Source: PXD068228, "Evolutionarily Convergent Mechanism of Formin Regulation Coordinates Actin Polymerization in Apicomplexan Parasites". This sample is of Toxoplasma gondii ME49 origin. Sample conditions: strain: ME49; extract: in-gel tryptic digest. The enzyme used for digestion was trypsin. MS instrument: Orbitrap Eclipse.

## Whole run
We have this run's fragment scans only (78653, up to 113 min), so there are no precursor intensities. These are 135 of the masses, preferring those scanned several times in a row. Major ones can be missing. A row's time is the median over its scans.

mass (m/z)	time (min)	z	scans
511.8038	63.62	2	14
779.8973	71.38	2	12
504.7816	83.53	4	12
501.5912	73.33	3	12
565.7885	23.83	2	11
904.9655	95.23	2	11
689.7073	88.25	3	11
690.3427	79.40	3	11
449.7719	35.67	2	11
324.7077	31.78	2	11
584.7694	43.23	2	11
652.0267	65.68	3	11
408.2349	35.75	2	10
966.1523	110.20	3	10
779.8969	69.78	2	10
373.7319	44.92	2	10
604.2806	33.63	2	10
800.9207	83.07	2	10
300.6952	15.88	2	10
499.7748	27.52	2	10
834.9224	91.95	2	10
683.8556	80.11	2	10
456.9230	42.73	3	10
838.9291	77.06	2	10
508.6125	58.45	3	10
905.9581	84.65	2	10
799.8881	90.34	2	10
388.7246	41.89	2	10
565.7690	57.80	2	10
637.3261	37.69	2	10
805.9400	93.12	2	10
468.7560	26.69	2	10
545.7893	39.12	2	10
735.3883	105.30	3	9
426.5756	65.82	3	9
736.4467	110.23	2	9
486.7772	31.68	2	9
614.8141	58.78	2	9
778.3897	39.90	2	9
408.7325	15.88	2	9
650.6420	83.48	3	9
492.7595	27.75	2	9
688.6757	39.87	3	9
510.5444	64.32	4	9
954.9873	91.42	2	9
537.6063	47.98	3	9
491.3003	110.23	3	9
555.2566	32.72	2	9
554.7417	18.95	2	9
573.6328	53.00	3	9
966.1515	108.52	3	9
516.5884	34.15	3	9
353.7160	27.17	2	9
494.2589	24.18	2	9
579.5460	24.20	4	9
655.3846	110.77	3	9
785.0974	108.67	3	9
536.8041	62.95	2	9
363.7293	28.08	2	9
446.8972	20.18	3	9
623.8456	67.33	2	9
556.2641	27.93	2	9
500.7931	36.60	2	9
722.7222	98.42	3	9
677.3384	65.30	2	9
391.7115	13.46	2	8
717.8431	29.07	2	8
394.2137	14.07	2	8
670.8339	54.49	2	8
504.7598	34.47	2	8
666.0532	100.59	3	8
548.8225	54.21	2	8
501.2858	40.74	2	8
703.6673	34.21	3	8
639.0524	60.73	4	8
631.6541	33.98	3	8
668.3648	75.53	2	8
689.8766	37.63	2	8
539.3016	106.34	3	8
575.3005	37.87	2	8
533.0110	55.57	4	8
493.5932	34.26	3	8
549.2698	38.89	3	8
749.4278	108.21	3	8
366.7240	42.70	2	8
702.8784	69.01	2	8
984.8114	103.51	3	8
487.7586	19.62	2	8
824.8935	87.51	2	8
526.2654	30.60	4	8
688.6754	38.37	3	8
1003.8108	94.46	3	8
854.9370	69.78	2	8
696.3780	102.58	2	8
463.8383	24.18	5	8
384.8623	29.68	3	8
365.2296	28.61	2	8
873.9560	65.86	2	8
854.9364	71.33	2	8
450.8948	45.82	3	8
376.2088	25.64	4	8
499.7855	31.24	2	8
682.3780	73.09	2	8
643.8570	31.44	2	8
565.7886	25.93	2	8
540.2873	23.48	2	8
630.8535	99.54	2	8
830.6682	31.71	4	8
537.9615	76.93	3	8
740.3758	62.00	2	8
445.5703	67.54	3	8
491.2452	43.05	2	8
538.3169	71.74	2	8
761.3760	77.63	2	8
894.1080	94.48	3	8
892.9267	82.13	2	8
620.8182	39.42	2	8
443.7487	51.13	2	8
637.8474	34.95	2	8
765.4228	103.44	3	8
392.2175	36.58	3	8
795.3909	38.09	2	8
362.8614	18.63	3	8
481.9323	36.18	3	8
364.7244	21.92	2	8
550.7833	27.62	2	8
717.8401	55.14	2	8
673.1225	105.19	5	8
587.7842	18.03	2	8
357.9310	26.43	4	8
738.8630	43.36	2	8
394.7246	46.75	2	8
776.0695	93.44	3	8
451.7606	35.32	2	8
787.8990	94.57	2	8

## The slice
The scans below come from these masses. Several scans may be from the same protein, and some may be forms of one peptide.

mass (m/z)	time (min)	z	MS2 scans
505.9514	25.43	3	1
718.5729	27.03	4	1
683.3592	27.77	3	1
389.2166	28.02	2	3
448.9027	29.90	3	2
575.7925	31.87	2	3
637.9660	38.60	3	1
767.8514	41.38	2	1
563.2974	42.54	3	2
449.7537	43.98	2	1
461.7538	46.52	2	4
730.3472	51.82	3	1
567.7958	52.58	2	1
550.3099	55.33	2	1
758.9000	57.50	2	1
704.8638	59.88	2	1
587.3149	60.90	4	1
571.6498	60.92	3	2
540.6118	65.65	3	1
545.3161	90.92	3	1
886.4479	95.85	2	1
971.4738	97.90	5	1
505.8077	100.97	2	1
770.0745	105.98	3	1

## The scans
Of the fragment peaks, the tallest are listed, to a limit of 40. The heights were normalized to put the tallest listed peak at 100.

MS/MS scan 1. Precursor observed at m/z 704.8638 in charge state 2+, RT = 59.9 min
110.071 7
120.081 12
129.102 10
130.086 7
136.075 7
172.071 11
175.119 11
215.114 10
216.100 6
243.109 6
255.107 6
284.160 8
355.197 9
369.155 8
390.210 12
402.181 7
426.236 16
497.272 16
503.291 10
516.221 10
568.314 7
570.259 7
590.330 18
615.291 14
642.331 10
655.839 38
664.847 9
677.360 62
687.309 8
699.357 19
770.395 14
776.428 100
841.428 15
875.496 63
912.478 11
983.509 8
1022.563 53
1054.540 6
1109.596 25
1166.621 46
Likeliest peptide: GGGAGSFVVSSLSQR
ID confidence: high
Protein: HECT-domain (Ubiquitin-transferase) domain-containing protein (TGME49_291980, S8F0G4)
Assigned peaks: 175.119 = y(1); 390.210 = y(3); 503.291 = y(4); 590.330 = y(5); 677.360 = y(6); 776.428 = y(7); 875.496 = y(8); 1022.563 = y(9); 1109.596 = y(10); 1166.621 = y(11); 172.071 = b(3); 243.109 = b(4); 369.155 = b(6)-H2O; 516.221 = b(7)-H2O; 615.291 = b(8)-H2O; 215.114 = a(4); 216.100 = internal-SQ; 120.081 = F immonium

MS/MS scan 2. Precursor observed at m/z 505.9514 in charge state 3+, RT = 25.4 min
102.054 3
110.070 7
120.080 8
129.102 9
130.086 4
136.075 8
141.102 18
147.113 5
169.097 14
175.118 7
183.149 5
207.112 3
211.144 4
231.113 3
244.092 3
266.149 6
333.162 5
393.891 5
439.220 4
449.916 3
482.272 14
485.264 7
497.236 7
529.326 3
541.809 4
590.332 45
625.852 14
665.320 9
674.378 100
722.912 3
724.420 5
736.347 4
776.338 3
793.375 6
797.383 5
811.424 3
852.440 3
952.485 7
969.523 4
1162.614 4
Likeliest peptide: APPAPLSSAPAQRPR
ID confidence: high
Protein: HECT-domain (Ubiquitin-transferase) domain-containing protein (TGME49_291980, S8F0G4)
Assigned peaks: 175.118 = y(1); 724.420 = y(6); 969.523 = y(9); 485.264 = y(9)++; 541.809 = y(10)++; 590.332 = y(11)++; 625.852 = y(12)++; 674.378 = y(13)++; 482.272 = y(14)+++; 169.097 = b(2); 266.149 = b(3); 952.485 = y(9)-NH3; 141.102 = a(2); 183.149 = internal-PL-CO; 211.144 = internal-PL

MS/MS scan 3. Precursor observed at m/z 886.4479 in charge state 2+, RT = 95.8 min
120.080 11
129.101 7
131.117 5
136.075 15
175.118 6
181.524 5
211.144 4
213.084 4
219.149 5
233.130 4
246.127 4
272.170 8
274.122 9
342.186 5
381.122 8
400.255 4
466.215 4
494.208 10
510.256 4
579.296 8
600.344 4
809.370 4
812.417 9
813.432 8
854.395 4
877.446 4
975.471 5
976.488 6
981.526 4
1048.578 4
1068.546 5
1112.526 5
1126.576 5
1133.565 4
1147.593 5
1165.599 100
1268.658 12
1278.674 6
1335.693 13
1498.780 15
Likeliest peptide: LC[+57.0215]YGLPSGYASLFAPR
ID confidence: high
Protein: HECT-domain (Ubiquitin-transferase) domain-containing protein (TGME49_291980, S8F0G4)
Assigned peaks: 175.118 = y(1); 272.170 = y(2); 981.526 = y(9); 1068.546 = y(10); 1165.599 = y(11); 1278.674 = y(12); 1335.693 = y(13); 1498.780 = y(14); 274.122 = b(2); 494.208 = b(4); 1147.593 = y(11)-H2O; 246.127 = a(2); 877.446 = p-H2O++; 211.144 = internal-LP; 381.122 = internal-C[+57.0215]YG; 120.080 = F immonium; 136.075 = Y immonium

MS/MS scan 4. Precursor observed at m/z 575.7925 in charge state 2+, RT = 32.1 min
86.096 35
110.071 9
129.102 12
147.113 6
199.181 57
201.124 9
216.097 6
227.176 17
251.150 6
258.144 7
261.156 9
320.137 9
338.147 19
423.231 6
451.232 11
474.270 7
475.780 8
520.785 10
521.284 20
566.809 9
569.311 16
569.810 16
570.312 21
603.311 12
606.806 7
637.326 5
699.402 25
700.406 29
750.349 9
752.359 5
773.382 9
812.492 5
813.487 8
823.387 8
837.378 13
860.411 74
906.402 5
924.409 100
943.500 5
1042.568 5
Likeliest peptide: LLSSM[+15.9949]EELGR
ID confidence: low
Also possible: LISSM[+15.9949]EELGR (low)
The I/L forms fit the peaks equally well.
Protein: Transmembrane protein (TGME49_202620, S8GNR6)
Assigned peaks (top candidate): 474.270 = y(4); 603.311 = y(5); 750.349 = y(6); 837.378 = y(7); 924.409 = y(8); 227.176 = b(2); 773.382 = y(7)-CH4SO; 860.411 = y(8)-CH4SO; 906.402 = y(8)-H2O; 199.181 = a(2); 86.096 = L/I immonium

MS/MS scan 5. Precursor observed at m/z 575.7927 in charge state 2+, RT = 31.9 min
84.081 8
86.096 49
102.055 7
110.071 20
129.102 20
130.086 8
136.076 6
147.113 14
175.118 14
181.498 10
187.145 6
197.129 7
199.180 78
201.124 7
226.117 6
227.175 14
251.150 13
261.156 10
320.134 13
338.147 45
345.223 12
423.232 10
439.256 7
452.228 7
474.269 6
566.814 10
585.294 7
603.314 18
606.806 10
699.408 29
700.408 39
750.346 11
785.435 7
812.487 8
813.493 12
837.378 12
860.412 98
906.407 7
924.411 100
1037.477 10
Likeliest peptide: LLSSM[+15.9949]EELGR
ID confidence: low
Also possible: LISSM[+15.9949]EELGR (low)
The I/L forms fit the peaks equally well.
Protein: Transmembrane protein (TGME49_202620, S8GNR6)
Assigned peaks (top candidate): 175.118 = y(1); 345.223 = y(3); 474.269 = y(4); 603.314 = y(5); 750.346 = y(6); 837.378 = y(7); 924.411 = y(8); 1037.477 = y(9); 227.175 = b(2); 585.294 = y(5)-H2O; 860.412 = y(8)-CH4SO; 906.407 = y(8)-H2O; 199.180 = a(2); 201.124 = internal-LS; 86.096 = L/I immonium; 102.055 = E immonium

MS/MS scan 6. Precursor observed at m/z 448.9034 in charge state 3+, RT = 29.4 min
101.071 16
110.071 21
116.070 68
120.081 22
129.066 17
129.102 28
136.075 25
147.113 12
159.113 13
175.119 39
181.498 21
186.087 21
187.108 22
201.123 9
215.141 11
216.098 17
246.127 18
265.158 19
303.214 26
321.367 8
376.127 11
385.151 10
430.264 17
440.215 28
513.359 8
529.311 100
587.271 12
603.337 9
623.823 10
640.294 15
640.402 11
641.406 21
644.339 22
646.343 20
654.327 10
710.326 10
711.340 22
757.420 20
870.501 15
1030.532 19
Likeliest peptide: VSQC[+57.0215]LLDPEKR
ID confidence: high
Protein: DnaJ domain-containing protein (TGME49_259980, S8F1A9)
Assigned peaks: 175.119 = y(1); 303.214 = y(2); 529.311 = y(4); 265.158 = y(4)++; 644.339 = y(5); 757.420 = y(6); 870.501 = y(7); 1030.532 = y(8); 187.108 = b(2); 159.113 = a(2); 376.127 = internal-SQC[+57.0215]; 101.071 = Q immonium

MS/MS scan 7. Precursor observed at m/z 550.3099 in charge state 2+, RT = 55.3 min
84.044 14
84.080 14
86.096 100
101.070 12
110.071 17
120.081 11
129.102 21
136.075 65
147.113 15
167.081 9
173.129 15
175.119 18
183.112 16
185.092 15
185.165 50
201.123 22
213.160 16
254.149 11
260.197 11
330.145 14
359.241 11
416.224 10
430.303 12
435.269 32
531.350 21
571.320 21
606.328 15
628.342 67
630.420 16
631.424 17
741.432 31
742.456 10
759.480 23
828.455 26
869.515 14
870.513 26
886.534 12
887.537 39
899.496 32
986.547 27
Likeliest peptide: LSASLGPDALR
ID confidence: high
Protein: HECT-domain (Ubiquitin-transferase) domain-containing protein (TGME49_291980, S8F0G4)
Assigned peaks: 175.119 = y(1); 359.241 = y(3); 571.320 = y(5); 628.342 = y(6); 741.432 = y(7); 828.455 = y(8); 899.496 = y(9); 201.123 = b(2); 183.112 = b(2)-H2O; 254.149 = b(3)-H2O; 173.129 = a(2); 86.096 = L/I immonium

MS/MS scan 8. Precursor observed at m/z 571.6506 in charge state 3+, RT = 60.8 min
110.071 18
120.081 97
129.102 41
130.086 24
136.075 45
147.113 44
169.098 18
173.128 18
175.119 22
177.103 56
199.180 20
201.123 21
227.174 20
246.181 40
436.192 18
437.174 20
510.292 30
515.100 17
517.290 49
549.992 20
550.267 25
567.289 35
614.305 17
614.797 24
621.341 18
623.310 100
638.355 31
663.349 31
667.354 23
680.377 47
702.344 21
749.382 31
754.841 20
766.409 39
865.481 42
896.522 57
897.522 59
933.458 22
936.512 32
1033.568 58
Likeliest peptide: QSTHLLPAVQQYSLK
ID confidence: high
Protein: Transmembrane protein (TGME49_202620, S8GNR6)
Assigned peaks: 147.113 = y(1); 510.292 = y(4); 638.355 = y(5); 766.409 = y(6); 865.481 = y(7); 936.512 = y(8); 1033.568 = y(9); 517.290 = y(9)++; 567.289 = b(5); 680.377 = b(6); 129.102 = y(1)-H2O; 130.086 = y(1)-NH3; 749.382 = y(6)-NH3; 436.192 = b(4)-H2O; 437.174 = b(4)-NH3; 550.267 = b(5)-NH3; 663.349 = b(6)-NH3; 169.098 = internal-PA; 173.128 = internal-SL-CO; 199.180 = internal-LL-CO; 201.123 = internal-SL; 227.174 = internal-LL; 110.071 = H immonium; 136.075 = Y immonium

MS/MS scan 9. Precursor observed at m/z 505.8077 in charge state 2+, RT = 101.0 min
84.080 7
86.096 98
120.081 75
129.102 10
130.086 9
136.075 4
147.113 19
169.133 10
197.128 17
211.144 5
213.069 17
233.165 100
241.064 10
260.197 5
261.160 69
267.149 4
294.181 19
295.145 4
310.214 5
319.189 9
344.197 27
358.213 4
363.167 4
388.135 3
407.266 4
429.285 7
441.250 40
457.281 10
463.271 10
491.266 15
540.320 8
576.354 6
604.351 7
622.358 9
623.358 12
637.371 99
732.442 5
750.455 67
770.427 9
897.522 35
Likeliest peptide: IFLPVFFK
ID confidence: high
Protein: HECT-domain (Ubiquitin-transferase) domain-containing protein (TGME49_291980, S8F0G4)
Assigned peaks: 147.113 = y(1); 294.181 = y(2); 441.250 = y(3); 540.320 = y(4); 637.371 = y(5); 319.189 = y(5)++; 750.455 = y(6); 897.522 = y(7); 261.160 = b(2); 129.102 = y(1)-H2O; 130.086 = y(1)-NH3; 233.165 = a(2); 169.133 = internal-PV-CO; 197.128 = internal-PV; 211.144 = internal-LP; 267.149 = internal-FF-CO; 295.145 = internal-FF; 310.214 = internal-LPV; 344.197 = internal-PVF; 358.213 = internal-FLP; 457.281 = internal-FLPV; 491.266 = internal-PVFF; 84.080 = K-NH3 immonium; 86.096 = L/I immonium; 120.081 = F immonium

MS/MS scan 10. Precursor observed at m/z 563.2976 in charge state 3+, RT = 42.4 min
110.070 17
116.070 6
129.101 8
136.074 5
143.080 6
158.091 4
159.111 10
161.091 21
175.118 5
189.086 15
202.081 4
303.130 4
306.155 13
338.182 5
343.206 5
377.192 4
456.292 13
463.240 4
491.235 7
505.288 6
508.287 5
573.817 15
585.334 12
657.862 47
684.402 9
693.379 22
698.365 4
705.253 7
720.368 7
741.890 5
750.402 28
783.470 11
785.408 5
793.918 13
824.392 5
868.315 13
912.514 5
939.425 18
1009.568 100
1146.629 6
Likeliest peptide: TSNAPAHPEVVELAPR
ID confidence: high
Protein: Protein phosphatase 2C domain-containing protein (TGME49_237500, S8ET53)
Assigned peaks: 175.118 = y(1); 343.206 = y(3); 456.292 = y(4); 585.334 = y(5); 684.402 = y(6); 783.470 = y(7); 912.514 = y(8); 1009.568 = y(9); 505.288 = y(9)++; 1146.629 = y(10); 573.817 = y(10)++; 657.862 = y(12)++; 693.379 = y(13)++; 750.402 = y(14)++; 793.918 = y(15)++; 189.086 = b(2); 303.130 = b(3); 158.091 = y(1)-NH3; 741.890 = y(14)-NH3++; 785.408 = y(15)-NH3++; 161.091 = a(2); 202.081 = internal-SN; 306.155 = internal-PAH; 377.192 = internal-APAH; 110.070 = H immonium

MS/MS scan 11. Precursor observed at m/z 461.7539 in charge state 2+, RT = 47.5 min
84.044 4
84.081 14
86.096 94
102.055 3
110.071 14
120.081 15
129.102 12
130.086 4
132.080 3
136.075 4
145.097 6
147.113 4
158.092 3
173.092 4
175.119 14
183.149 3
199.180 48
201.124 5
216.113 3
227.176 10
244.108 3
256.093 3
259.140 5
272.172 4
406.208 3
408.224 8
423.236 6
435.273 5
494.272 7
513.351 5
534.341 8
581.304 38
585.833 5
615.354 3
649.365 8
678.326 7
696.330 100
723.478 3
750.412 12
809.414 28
Likeliest peptide: LLDSAFTR
ID confidence: high
Protein: Protein phosphatase 2C domain-containing protein (TGME49_237500, S8ET53)
Assigned peaks: 175.119 = y(1); 423.236 = y(3); 494.272 = y(4); 581.304 = y(5); 696.330 = y(6); 809.414 = y(7); 227.176 = b(2); 158.092 = y(1)-NH3; 259.140 = y(2)-NH3; 406.208 = y(3)-NH3; 678.326 = y(6)-H2O; 199.180 = a(2); 86.096 = L/I immonium; 120.081 = F immonium

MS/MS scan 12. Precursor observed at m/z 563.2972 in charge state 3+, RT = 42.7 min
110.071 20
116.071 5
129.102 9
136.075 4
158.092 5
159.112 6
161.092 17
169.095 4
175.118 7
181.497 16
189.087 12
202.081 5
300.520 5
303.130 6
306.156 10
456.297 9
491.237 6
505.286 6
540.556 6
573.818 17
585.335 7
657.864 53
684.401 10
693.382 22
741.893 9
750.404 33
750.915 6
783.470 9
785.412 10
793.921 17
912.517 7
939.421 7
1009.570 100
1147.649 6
Same precursor as scan 10 and at about the same time. The peaks in common include that scan's y(8), y(9), y(9)++, y(10)++, y(12)++, y(13)++, y(14)++ and y(15)++.
Likeliest peptide: TSNAPAHPEVVELAPR
ID confidence: high
Protein: Protein phosphatase 2C domain-containing protein (TGME49_237500, S8ET53)
Assigned peaks: 175.118 = y(1); 456.297 = y(4); 585.335 = y(5); 684.401 = y(6); 783.470 = y(7); 912.517 = y(8); 1009.570 = y(9); 505.286 = y(9)++; 573.818 = y(10)++; 657.864 = y(12)++; 693.382 = y(13)++; 750.404 = y(14)++; 793.921 = y(15)++; 189.087 = b(2); 303.130 = b(3); 158.092 = y(1)-NH3; 741.893 = y(14)-NH3++; 785.412 = y(15)-NH3++; 161.092 = a(2); 169.095 = internal-AP; 202.081 = internal-SN; 306.156 = internal-PAH; 110.071 = H immonium

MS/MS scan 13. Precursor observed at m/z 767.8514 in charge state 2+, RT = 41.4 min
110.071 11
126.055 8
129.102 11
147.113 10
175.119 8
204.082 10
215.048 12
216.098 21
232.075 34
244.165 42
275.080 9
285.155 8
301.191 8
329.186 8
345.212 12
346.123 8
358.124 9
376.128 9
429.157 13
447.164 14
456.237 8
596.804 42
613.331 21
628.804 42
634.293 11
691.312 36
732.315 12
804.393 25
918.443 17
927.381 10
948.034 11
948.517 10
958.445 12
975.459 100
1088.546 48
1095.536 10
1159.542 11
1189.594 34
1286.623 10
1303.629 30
Likeliest peptide: AC[+57.0215]NTLGNLGC[+57.0215]ETPK
ID confidence: high
Protein: Armadillo/beta-catenin family repeat-containing protein (TGME49_294770, A0A125YN22)
Assigned peaks: 147.113 = y(1); 244.165 = y(2); 345.212 = y(3); 634.293 = y(5); 691.312 = y(6); 804.393 = y(7); 918.443 = y(8); 975.459 = y(9); 1088.546 = y(10); 1189.594 = y(11); 1303.629 = y(12); 232.075 = b(2); 346.123 = b(3); 447.164 = b(4); 129.102 = y(1)-H2O; 456.237 = y(4)-H2O; 958.445 = y(9)-NH3; 1286.623 = y(12)-NH3; 429.157 = b(4)-H2O; 204.082 = a(2); 216.098 = internal-NT; 275.080 = internal-C[+57.0215]N; 285.155 = internal-LGN; 376.128 = internal-C[+57.0215]NT

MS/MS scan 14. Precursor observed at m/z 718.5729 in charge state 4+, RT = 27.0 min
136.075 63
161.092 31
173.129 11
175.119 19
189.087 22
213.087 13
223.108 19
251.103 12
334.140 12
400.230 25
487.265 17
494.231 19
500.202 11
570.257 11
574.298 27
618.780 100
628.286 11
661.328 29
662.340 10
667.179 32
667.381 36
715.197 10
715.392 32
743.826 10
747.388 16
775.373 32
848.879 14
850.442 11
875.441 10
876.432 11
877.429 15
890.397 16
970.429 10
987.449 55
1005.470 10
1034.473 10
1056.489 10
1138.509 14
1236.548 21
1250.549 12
Likeliest peptide: TSYSSAYSSSHVKPESADPDNSSSPGAR
ID confidence: fairly high
Protein: DnaJ domain-containing protein (TGME49_259980, S8F1A9)
Assigned peaks: 175.119 = y(1); 400.230 = y(4); 487.265 = y(5); 574.298 = y(6); 661.328 = y(7); 775.373 = y(8); 890.397 = y(9); 987.449 = y(10); 494.231 = y(10)++; 743.826 = y(15)++; 1056.489 = y(21)++; 189.087 = b(2); 970.429 = y(10)-NH3; 334.140 = b(3)-H2O; 161.092 = a(2); 213.087 = internal-DP; 223.108 = internal-SY-CO; 251.103 = internal-SY; 500.202 = internal-PESAD; 136.075 = Y immonium

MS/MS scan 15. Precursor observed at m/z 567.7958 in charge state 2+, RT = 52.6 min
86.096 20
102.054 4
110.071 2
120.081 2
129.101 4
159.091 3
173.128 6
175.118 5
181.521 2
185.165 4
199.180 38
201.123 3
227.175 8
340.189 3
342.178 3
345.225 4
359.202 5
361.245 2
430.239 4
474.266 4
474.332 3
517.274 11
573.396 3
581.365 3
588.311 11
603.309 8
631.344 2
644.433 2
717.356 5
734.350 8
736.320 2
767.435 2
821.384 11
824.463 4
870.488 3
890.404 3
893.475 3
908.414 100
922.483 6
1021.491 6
Likeliest peptide: LLSSMEELGR
ID confidence: low
Also possible: LISSMEELGR (low)
The I/L forms fit the peaks equally well.
Protein: Transmembrane protein (TGME49_202620, S8GNR6)
Assigned peaks (top candidate): 175.118 = y(1); 345.225 = y(3); 474.266 = y(4); 603.309 = y(5); 734.350 = y(6); 821.384 = y(7); 908.414 = y(8); 1021.491 = y(9); 227.175 = b(2); 890.404 = y(8)-H2O; 199.180 = a(2); 173.128 = internal-LS-CO; 201.123 = internal-LS; 86.096 = L/I immonium; 102.054 = E immonium
Looks chimeric with: KPLELWGC[+57.0215]EASAPSR (3+, m/z 567.62): 359.202 = y(3); 430.239 = y(4); 517.274 = y(5); 581.365 = b(5); 588.311 = y(6); 717.356 = y(7); 824.463 = b(7)

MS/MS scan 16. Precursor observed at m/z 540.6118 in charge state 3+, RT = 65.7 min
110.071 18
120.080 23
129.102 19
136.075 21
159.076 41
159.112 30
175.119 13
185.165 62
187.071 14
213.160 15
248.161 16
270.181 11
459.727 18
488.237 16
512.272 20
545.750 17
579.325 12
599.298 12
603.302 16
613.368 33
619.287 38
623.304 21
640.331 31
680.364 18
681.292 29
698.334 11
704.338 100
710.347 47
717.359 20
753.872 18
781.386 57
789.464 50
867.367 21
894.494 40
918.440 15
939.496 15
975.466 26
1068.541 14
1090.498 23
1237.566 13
Likeliest peptide: LVGLFDGHAGYEVSR
ID confidence: high
Protein: Protein phosphatase 2C domain-containing protein (TGME49_237500, S8ET53)
Assigned peaks: 175.119 = y(1); 710.347 = y(6); 781.386 = y(7); 918.440 = y(8); 459.727 = y(8)++; 975.466 = y(9); 488.237 = y(9)++; 1090.498 = y(10); 545.750 = y(10)++; 1237.566 = y(11); 619.287 = y(11)++; 704.338 = y(13)++; 753.872 = y(14)++; 213.160 = b(2); 270.181 = b(3); 185.165 = a(2); 110.071 = H immonium; 120.080 = F immonium; 136.075 = Y immonium
Looks chimeric with: DALDHEWIQTYTK (3+, m/z 540.59): 187.071 = b(2); 248.161 = y(2); 512.272 = y(4); 640.331 = y(5); 867.367 = b(7); 939.496 = y(7); 1068.541 = y(8)

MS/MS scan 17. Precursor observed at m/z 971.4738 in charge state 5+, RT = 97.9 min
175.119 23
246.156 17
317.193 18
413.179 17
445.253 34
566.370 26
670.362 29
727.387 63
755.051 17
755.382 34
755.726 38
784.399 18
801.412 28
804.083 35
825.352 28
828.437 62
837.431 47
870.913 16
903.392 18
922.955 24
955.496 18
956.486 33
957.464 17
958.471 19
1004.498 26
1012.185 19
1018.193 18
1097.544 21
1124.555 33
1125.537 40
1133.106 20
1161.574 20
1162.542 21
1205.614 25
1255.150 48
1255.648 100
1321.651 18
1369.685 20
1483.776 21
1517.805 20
Likeliest peptide: unassigned

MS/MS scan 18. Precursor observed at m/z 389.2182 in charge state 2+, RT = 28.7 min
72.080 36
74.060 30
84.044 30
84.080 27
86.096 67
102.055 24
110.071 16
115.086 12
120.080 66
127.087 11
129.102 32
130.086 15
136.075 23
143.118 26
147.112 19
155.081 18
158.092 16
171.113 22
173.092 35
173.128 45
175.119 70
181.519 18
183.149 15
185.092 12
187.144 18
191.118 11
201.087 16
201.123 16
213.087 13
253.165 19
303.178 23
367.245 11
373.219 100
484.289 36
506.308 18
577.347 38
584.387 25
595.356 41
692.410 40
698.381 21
Likeliest peptide: AEAAFLR
ID confidence: fairly high
Protein: HECT-domain (Ubiquitin-transferase) domain-containing protein (TGME49_291980, S8F0G4)
Assigned peaks: 175.119 = y(1); 506.308 = y(4); 577.347 = y(5); 201.087 = b(2); 158.092 = y(1)-NH3; 173.092 = a(2); 84.044 = E-H2O immonium; 86.096 = L/I immonium; 102.055 = E immonium; 120.080 = F immonium

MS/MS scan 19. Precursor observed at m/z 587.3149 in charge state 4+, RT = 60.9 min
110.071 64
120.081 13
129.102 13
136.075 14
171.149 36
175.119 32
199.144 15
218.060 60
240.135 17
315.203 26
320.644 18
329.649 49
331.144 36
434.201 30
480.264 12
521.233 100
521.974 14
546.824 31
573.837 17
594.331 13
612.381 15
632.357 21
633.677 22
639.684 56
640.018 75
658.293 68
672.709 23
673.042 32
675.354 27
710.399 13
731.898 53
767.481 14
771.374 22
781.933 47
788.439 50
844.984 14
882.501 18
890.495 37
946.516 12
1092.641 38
Likeliest peptide: GC[+57.0215]LVHSELRPSIILIHSGSDR
ID confidence: high
Protein: Transmembrane protein (TGME49_202620, S8GNR6)
Assigned peaks: 175.119 = y(1); 434.201 = y(4); 521.233 = y(5); 658.293 = y(6); 329.649 = y(6)++; 771.374 = y(7); 521.974 = y(14)+++; 890.495 = y(16)++; 639.684 = y(17)+++; 672.709 = y(18)+++; 710.399 = y(19)+++; 218.060 = b(2); 331.144 = b(3); 675.354 = b(12)++; 731.898 = b(13)++; 788.439 = b(14)++; 844.984 = b(15)++; 320.644 = y(6)-H2O++; 110.071 = H immonium; 640.018 = y(17)+++ M+1; 673.042 = y(18)+++ M+1
Looks chimeric with: VVDALGNPIDGKGPIPAK (3+, m/z 587.67): 199.144 = b(2); 315.203 = y(3); 767.481 = y(8); 882.501 = y(9); 1092.641 = y(11)

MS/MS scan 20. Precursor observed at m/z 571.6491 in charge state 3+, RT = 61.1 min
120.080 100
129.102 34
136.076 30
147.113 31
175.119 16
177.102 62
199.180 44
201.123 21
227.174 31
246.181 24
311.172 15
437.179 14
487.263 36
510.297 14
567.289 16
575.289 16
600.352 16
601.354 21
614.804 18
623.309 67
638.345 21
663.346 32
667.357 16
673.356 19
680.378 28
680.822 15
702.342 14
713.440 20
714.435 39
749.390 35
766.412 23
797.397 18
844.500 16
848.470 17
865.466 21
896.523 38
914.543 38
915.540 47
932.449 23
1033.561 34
The same precursor as scan 8 and at about the same time. Shared peaks include that scan's b(5), b(6), y(1), y(4), y(5), y(6), y(7) and y(9).
Likeliest peptide: QSTHLLPAVQQYSLK
ID confidence: high
Protein: Transmembrane protein (TGME49_202620, S8GNR6)
Assigned peaks: 147.113 = y(1); 510.297 = y(4); 638.345 = y(5); 766.412 = y(6); 865.466 = y(7); 1033.561 = y(9); 567.289 = b(5); 680.378 = b(6); 848.470 = b(8); 129.102 = y(1)-H2O; 311.172 = y(5)-NH3++; 749.390 = y(6)-NH3; 437.179 = b(4)-NH3; 663.346 = b(6)-NH3; 136.076 = Y immonium

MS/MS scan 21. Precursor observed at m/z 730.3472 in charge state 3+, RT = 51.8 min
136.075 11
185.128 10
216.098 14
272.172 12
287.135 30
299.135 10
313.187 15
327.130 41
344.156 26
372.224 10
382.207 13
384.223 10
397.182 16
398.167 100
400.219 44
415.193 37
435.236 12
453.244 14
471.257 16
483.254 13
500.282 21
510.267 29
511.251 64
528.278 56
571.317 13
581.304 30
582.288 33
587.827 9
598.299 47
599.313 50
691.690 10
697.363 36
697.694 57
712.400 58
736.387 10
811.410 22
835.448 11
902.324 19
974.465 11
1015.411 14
Likeliest peptide: SKDLEQGSTGPDYNVYYPR
ID confidence: fairly high
Protein: Transmembrane protein (TGME49_202620, S8GNR6)
Assigned peaks: 272.172 = y(2); 435.236 = y(3); 598.299 = y(4); 697.363 = y(5); 811.410 = y(6); 974.465 = y(7); 136.075 = Y immonium

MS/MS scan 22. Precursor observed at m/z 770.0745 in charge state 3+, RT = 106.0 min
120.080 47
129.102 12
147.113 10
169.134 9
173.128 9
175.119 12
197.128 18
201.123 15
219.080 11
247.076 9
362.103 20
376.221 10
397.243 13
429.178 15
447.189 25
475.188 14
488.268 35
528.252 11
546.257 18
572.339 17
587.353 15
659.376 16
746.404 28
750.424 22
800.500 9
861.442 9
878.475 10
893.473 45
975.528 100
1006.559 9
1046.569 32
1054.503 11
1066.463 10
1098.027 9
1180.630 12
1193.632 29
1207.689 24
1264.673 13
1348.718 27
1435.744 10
Likeliest peptide: ETFSVPVISPASSLFSSPVASAK
ID confidence: fairly high
Protein: HECT-domain (Ubiquitin-transferase) domain-containing protein (TGME49_291980, S8F0G4)
Assigned peaks: 147.113 = y(1); 376.221 = y(4); 572.339 = y(6); 659.376 = y(7); 746.404 = y(8); 893.473 = y(9); 1006.559 = y(10); 1180.630 = y(12); 1348.718 = y(14); 1435.744 = y(15); 129.102 = y(1)-H2O; 201.123 = y(2)-NH3; 447.189 = b(4)-H2O; 546.257 = b(5)-H2O; 397.243 = internal-PVIS; 120.080 = F immonium

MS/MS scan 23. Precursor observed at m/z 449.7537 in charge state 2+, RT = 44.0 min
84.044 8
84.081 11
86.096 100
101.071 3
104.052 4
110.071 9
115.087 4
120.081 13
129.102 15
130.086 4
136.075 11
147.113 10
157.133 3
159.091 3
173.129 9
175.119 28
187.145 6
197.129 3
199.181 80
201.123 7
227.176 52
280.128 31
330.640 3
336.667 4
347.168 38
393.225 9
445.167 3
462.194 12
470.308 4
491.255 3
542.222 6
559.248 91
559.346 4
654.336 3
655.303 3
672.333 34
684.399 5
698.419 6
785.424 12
Likeliest peptide: LLLPDGDR
ID confidence: high
Protein: HECT-domain (Ubiquitin-transferase) domain-containing protein (TGME49_291980, S8F0G4)
Assigned peaks: 175.119 = y(1); 347.168 = y(3); 462.194 = y(4); 559.248 = y(5); 280.128 = y(5)++; 672.333 = y(6); 336.667 = y(6)++; 227.176 = b(2); 445.167 = y(4)-NH3; 542.222 = y(5)-NH3; 655.303 = y(6)-NH3; 199.181 = a(2); 86.096 = L/I immonium

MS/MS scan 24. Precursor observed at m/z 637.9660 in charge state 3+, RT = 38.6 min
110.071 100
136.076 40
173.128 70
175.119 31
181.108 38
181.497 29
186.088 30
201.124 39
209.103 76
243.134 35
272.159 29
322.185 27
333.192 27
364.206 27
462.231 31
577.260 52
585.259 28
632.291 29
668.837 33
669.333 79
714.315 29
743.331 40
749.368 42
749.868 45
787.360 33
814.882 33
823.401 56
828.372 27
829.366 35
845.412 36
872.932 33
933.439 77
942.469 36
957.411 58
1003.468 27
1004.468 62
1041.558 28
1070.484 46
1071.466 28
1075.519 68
Likeliest peptide: HAIEYEVLENHDETGR
ID confidence: high
Protein: HECT-domain (Ubiquitin-transferase) domain-containing protein (TGME49_291980, S8F0G4)
Assigned peaks: 175.119 = y(1); 333.192 = y(3); 462.231 = y(4); 577.260 = y(5); 714.315 = y(6); 828.372 = y(7); 957.411 = y(8); 1070.484 = y(9); 209.103 = b(2); 322.185 = b(3); 743.331 = b(6); 181.108 = a(2); 632.291 = p-NH3+++; 110.071 = H immonium; 136.076 = Y immonium

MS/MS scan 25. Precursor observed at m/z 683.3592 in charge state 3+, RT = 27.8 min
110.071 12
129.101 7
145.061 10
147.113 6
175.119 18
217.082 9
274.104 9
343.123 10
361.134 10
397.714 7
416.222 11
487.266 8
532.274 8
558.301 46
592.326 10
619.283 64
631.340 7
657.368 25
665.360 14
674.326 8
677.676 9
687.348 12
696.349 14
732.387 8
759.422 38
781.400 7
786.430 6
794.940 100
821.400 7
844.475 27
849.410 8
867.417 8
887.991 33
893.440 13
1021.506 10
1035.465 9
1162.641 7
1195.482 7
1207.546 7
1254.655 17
Likeliest peptide: SGESVAAQRPLASHVAAPGSR
ID confidence: high
Protein: Protein phosphatase 2C domain-containing protein (TGME49_237500, S8ET53)
Assigned peaks: 175.119 = y(1); 416.222 = y(4); 487.266 = y(5); 558.301 = y(6); 657.368 = y(7); 397.714 = y(8)++; 1162.641 = y(12); 759.422 = y(15)++; 794.940 = y(16)++; 844.475 = y(17)++; 887.991 = y(18)++; 592.326 = y(18)+++; 145.061 = b(2); 274.104 = b(3); 361.134 = b(4); 1254.655 = b(13); 696.349 = b(14)++; 781.400 = b(16)++; 786.430 = y(16)-NH3++; 343.123 = b(4)-H2O; 687.348 = b(14)-H2O++; 677.676 = p-NH3+++; 217.082 = internal-ES; 110.071 = H immonium

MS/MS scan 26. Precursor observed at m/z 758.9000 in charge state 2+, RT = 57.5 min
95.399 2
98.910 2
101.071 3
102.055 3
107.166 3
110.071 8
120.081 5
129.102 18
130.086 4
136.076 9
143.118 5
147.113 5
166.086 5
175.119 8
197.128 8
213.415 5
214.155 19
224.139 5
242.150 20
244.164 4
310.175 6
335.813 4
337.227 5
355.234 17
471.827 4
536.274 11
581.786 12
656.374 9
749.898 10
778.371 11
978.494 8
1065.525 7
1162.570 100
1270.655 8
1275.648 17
Likeliest peptide: QLLPSSLTSSQAER
ID confidence: fairly high
Protein: HECT-domain (Ubiquitin-transferase) domain-containing protein (TGME49_291980, S8F0G4)
Assigned peaks: 175.119 = y(1); 778.371 = y(7); 978.494 = y(9); 1065.525 = y(10); 1162.570 = y(11); 581.786 = y(11)++; 1275.648 = y(12); 242.150 = b(2); 355.234 = b(3); 224.139 = b(2)-H2O; 337.227 = b(3)-H2O; 101.071 = a(1); 214.155 = a(2); 749.898 = p-H2O++; 102.055 = E immonium

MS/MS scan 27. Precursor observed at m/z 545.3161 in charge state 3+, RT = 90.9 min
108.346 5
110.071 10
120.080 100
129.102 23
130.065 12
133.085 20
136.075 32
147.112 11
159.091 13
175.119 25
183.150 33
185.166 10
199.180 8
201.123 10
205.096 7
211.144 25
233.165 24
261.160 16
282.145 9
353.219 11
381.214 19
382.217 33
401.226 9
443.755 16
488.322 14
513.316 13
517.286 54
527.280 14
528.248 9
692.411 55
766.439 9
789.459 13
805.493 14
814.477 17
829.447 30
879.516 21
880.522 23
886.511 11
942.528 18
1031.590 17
Likeliest peptide: LFVKDPELFGSLLR
ID confidence: fairly high
Protein: HECT-domain (Ubiquitin-transferase) domain-containing protein (TGME49_291980, S8F0G4)
Assigned peaks: 175.119 = y(1); 692.411 = y(6); 805.493 = y(7); 1031.590 = y(9); 261.160 = b(2); 488.322 = b(4); 829.447 = b(7); 942.528 = b(8); 233.165 = a(2); 120.080 = F immonium

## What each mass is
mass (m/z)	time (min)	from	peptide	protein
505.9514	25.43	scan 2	APPAPLSSAPAQRPR	HECT-domain (Ubiquitin-transferase) domain-containing protein (S8F0G4)
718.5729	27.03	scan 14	TSYSSAYSSSHVKPESADPDNSSSPGAR	DnaJ domain-containing protein (S8F1A9)
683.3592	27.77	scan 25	SGESVAAQRPLASHVAAPGSR	Protein phosphatase 2C domain-containing protein (S8ET53)
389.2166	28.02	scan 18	AEAAFLR	HECT-domain (Ubiquitin-transferase) domain-containing protein (S8F0G4)
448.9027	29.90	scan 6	VSQC[+57.0215]LLDPEKR	DnaJ domain-containing protein (S8F1A9)
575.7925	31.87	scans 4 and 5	LLSSM[+15.9949]EELGR (I or L uncertain)	Transmembrane protein (S8GNR6)
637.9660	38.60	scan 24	HAIEYEVLENHDETGR	HECT-domain (Ubiquitin-transferase) domain-containing protein (S8F0G4)
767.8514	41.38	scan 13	AC[+57.0215]NTLGNLGC[+57.0215]ETPK	Armadillo/beta-catenin family repeat-containing protein (A0A125YN22)
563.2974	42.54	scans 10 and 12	TSNAPAHPEVVELAPR	Protein phosphatase 2C domain-containing protein (S8ET53)
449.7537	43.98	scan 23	LLLPDGDR	HECT-domain (Ubiquitin-transferase) domain-containing protein (S8F0G4)
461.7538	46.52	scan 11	LLDSAFTR	Protein phosphatase 2C domain-containing protein (S8ET53)
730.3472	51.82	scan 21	SKDLEQGSTGPDYNVYYPR	Transmembrane protein (S8GNR6)
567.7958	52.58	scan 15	LLSSMEELGR (I or L uncertain)	Transmembrane protein (S8GNR6)
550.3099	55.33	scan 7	LSASLGPDALR	HECT-domain (Ubiquitin-transferase) domain-containing protein (S8F0G4)
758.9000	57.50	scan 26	QLLPSSLTSSQAER	HECT-domain (Ubiquitin-transferase) domain-containing protein (S8F0G4)
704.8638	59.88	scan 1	GGGAGSFVVSSLSQR	HECT-domain (Ubiquitin-transferase) domain-containing protein (S8F0G4)
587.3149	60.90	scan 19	GC[+57.0215]LVHSELRPSIILIHSGSDR	Transmembrane protein (S8GNR6)
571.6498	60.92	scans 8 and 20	QSTHLLPAVQQYSLK	Transmembrane protein (S8GNR6)
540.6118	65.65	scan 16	LVGLFDGHAGYEVSR	Protein phosphatase 2C domain-containing protein (S8ET53)
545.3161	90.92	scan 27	LFVKDPELFGSLLR	HECT-domain (Ubiquitin-transferase) domain-containing protein (S8F0G4)
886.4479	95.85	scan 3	LC[+57.0215]YGLPSGYASLFAPR	HECT-domain (Ubiquitin-transferase) domain-containing protein (S8F0G4)
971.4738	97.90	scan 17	unknown	-
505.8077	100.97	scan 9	IFLPVFFK	HECT-domain (Ubiquitin-transferase) domain-containing protein (S8F0G4)
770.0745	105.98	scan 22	ETFSVPVISPASSLFSSPVASAK	HECT-domain (Ubiquitin-transferase) domain-containing protein (S8F0G4)

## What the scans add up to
- Scans 1, 2, 3, 7, 9, 18, 22, 23, 24, 26 and 27: 11 peptides of HECT-domain (Ubiquitin-transferase) domain-containing protein (TGME49_291980, S8F0G4). These scans cover residues 953-960, 963-976, 1092-1099, 1674-1689, 1936-1949, 2075-2085, 2738-2752, 2918-2933, 2987-2993, 3218-3240 and 3381-3395 of its 4155 residues.
- Scans 4, 5, 8, 15, 19, 20 and 21: 4 peptides of Transmembrane protein (TGME49_202620, S8GNR6). These scans cover residues 59-77, 79-93, 200-220 and 290-299 of its 330 residues.
- Scans 6 and 14: 2 peptides of DnaJ domain-containing protein (TGME49_259980, S8F1A9). These scans cover residues 117-144 and 260-270 of its 476 residues.
- Scans 10, 11, 12, 16 and 25: 4 peptides of Protein phosphatase 2C domain-containing protein (TGME49_237500, S8ET53). These scans cover residues 167-187, 370-385, 616-630 and 834-841 of its 909 residues.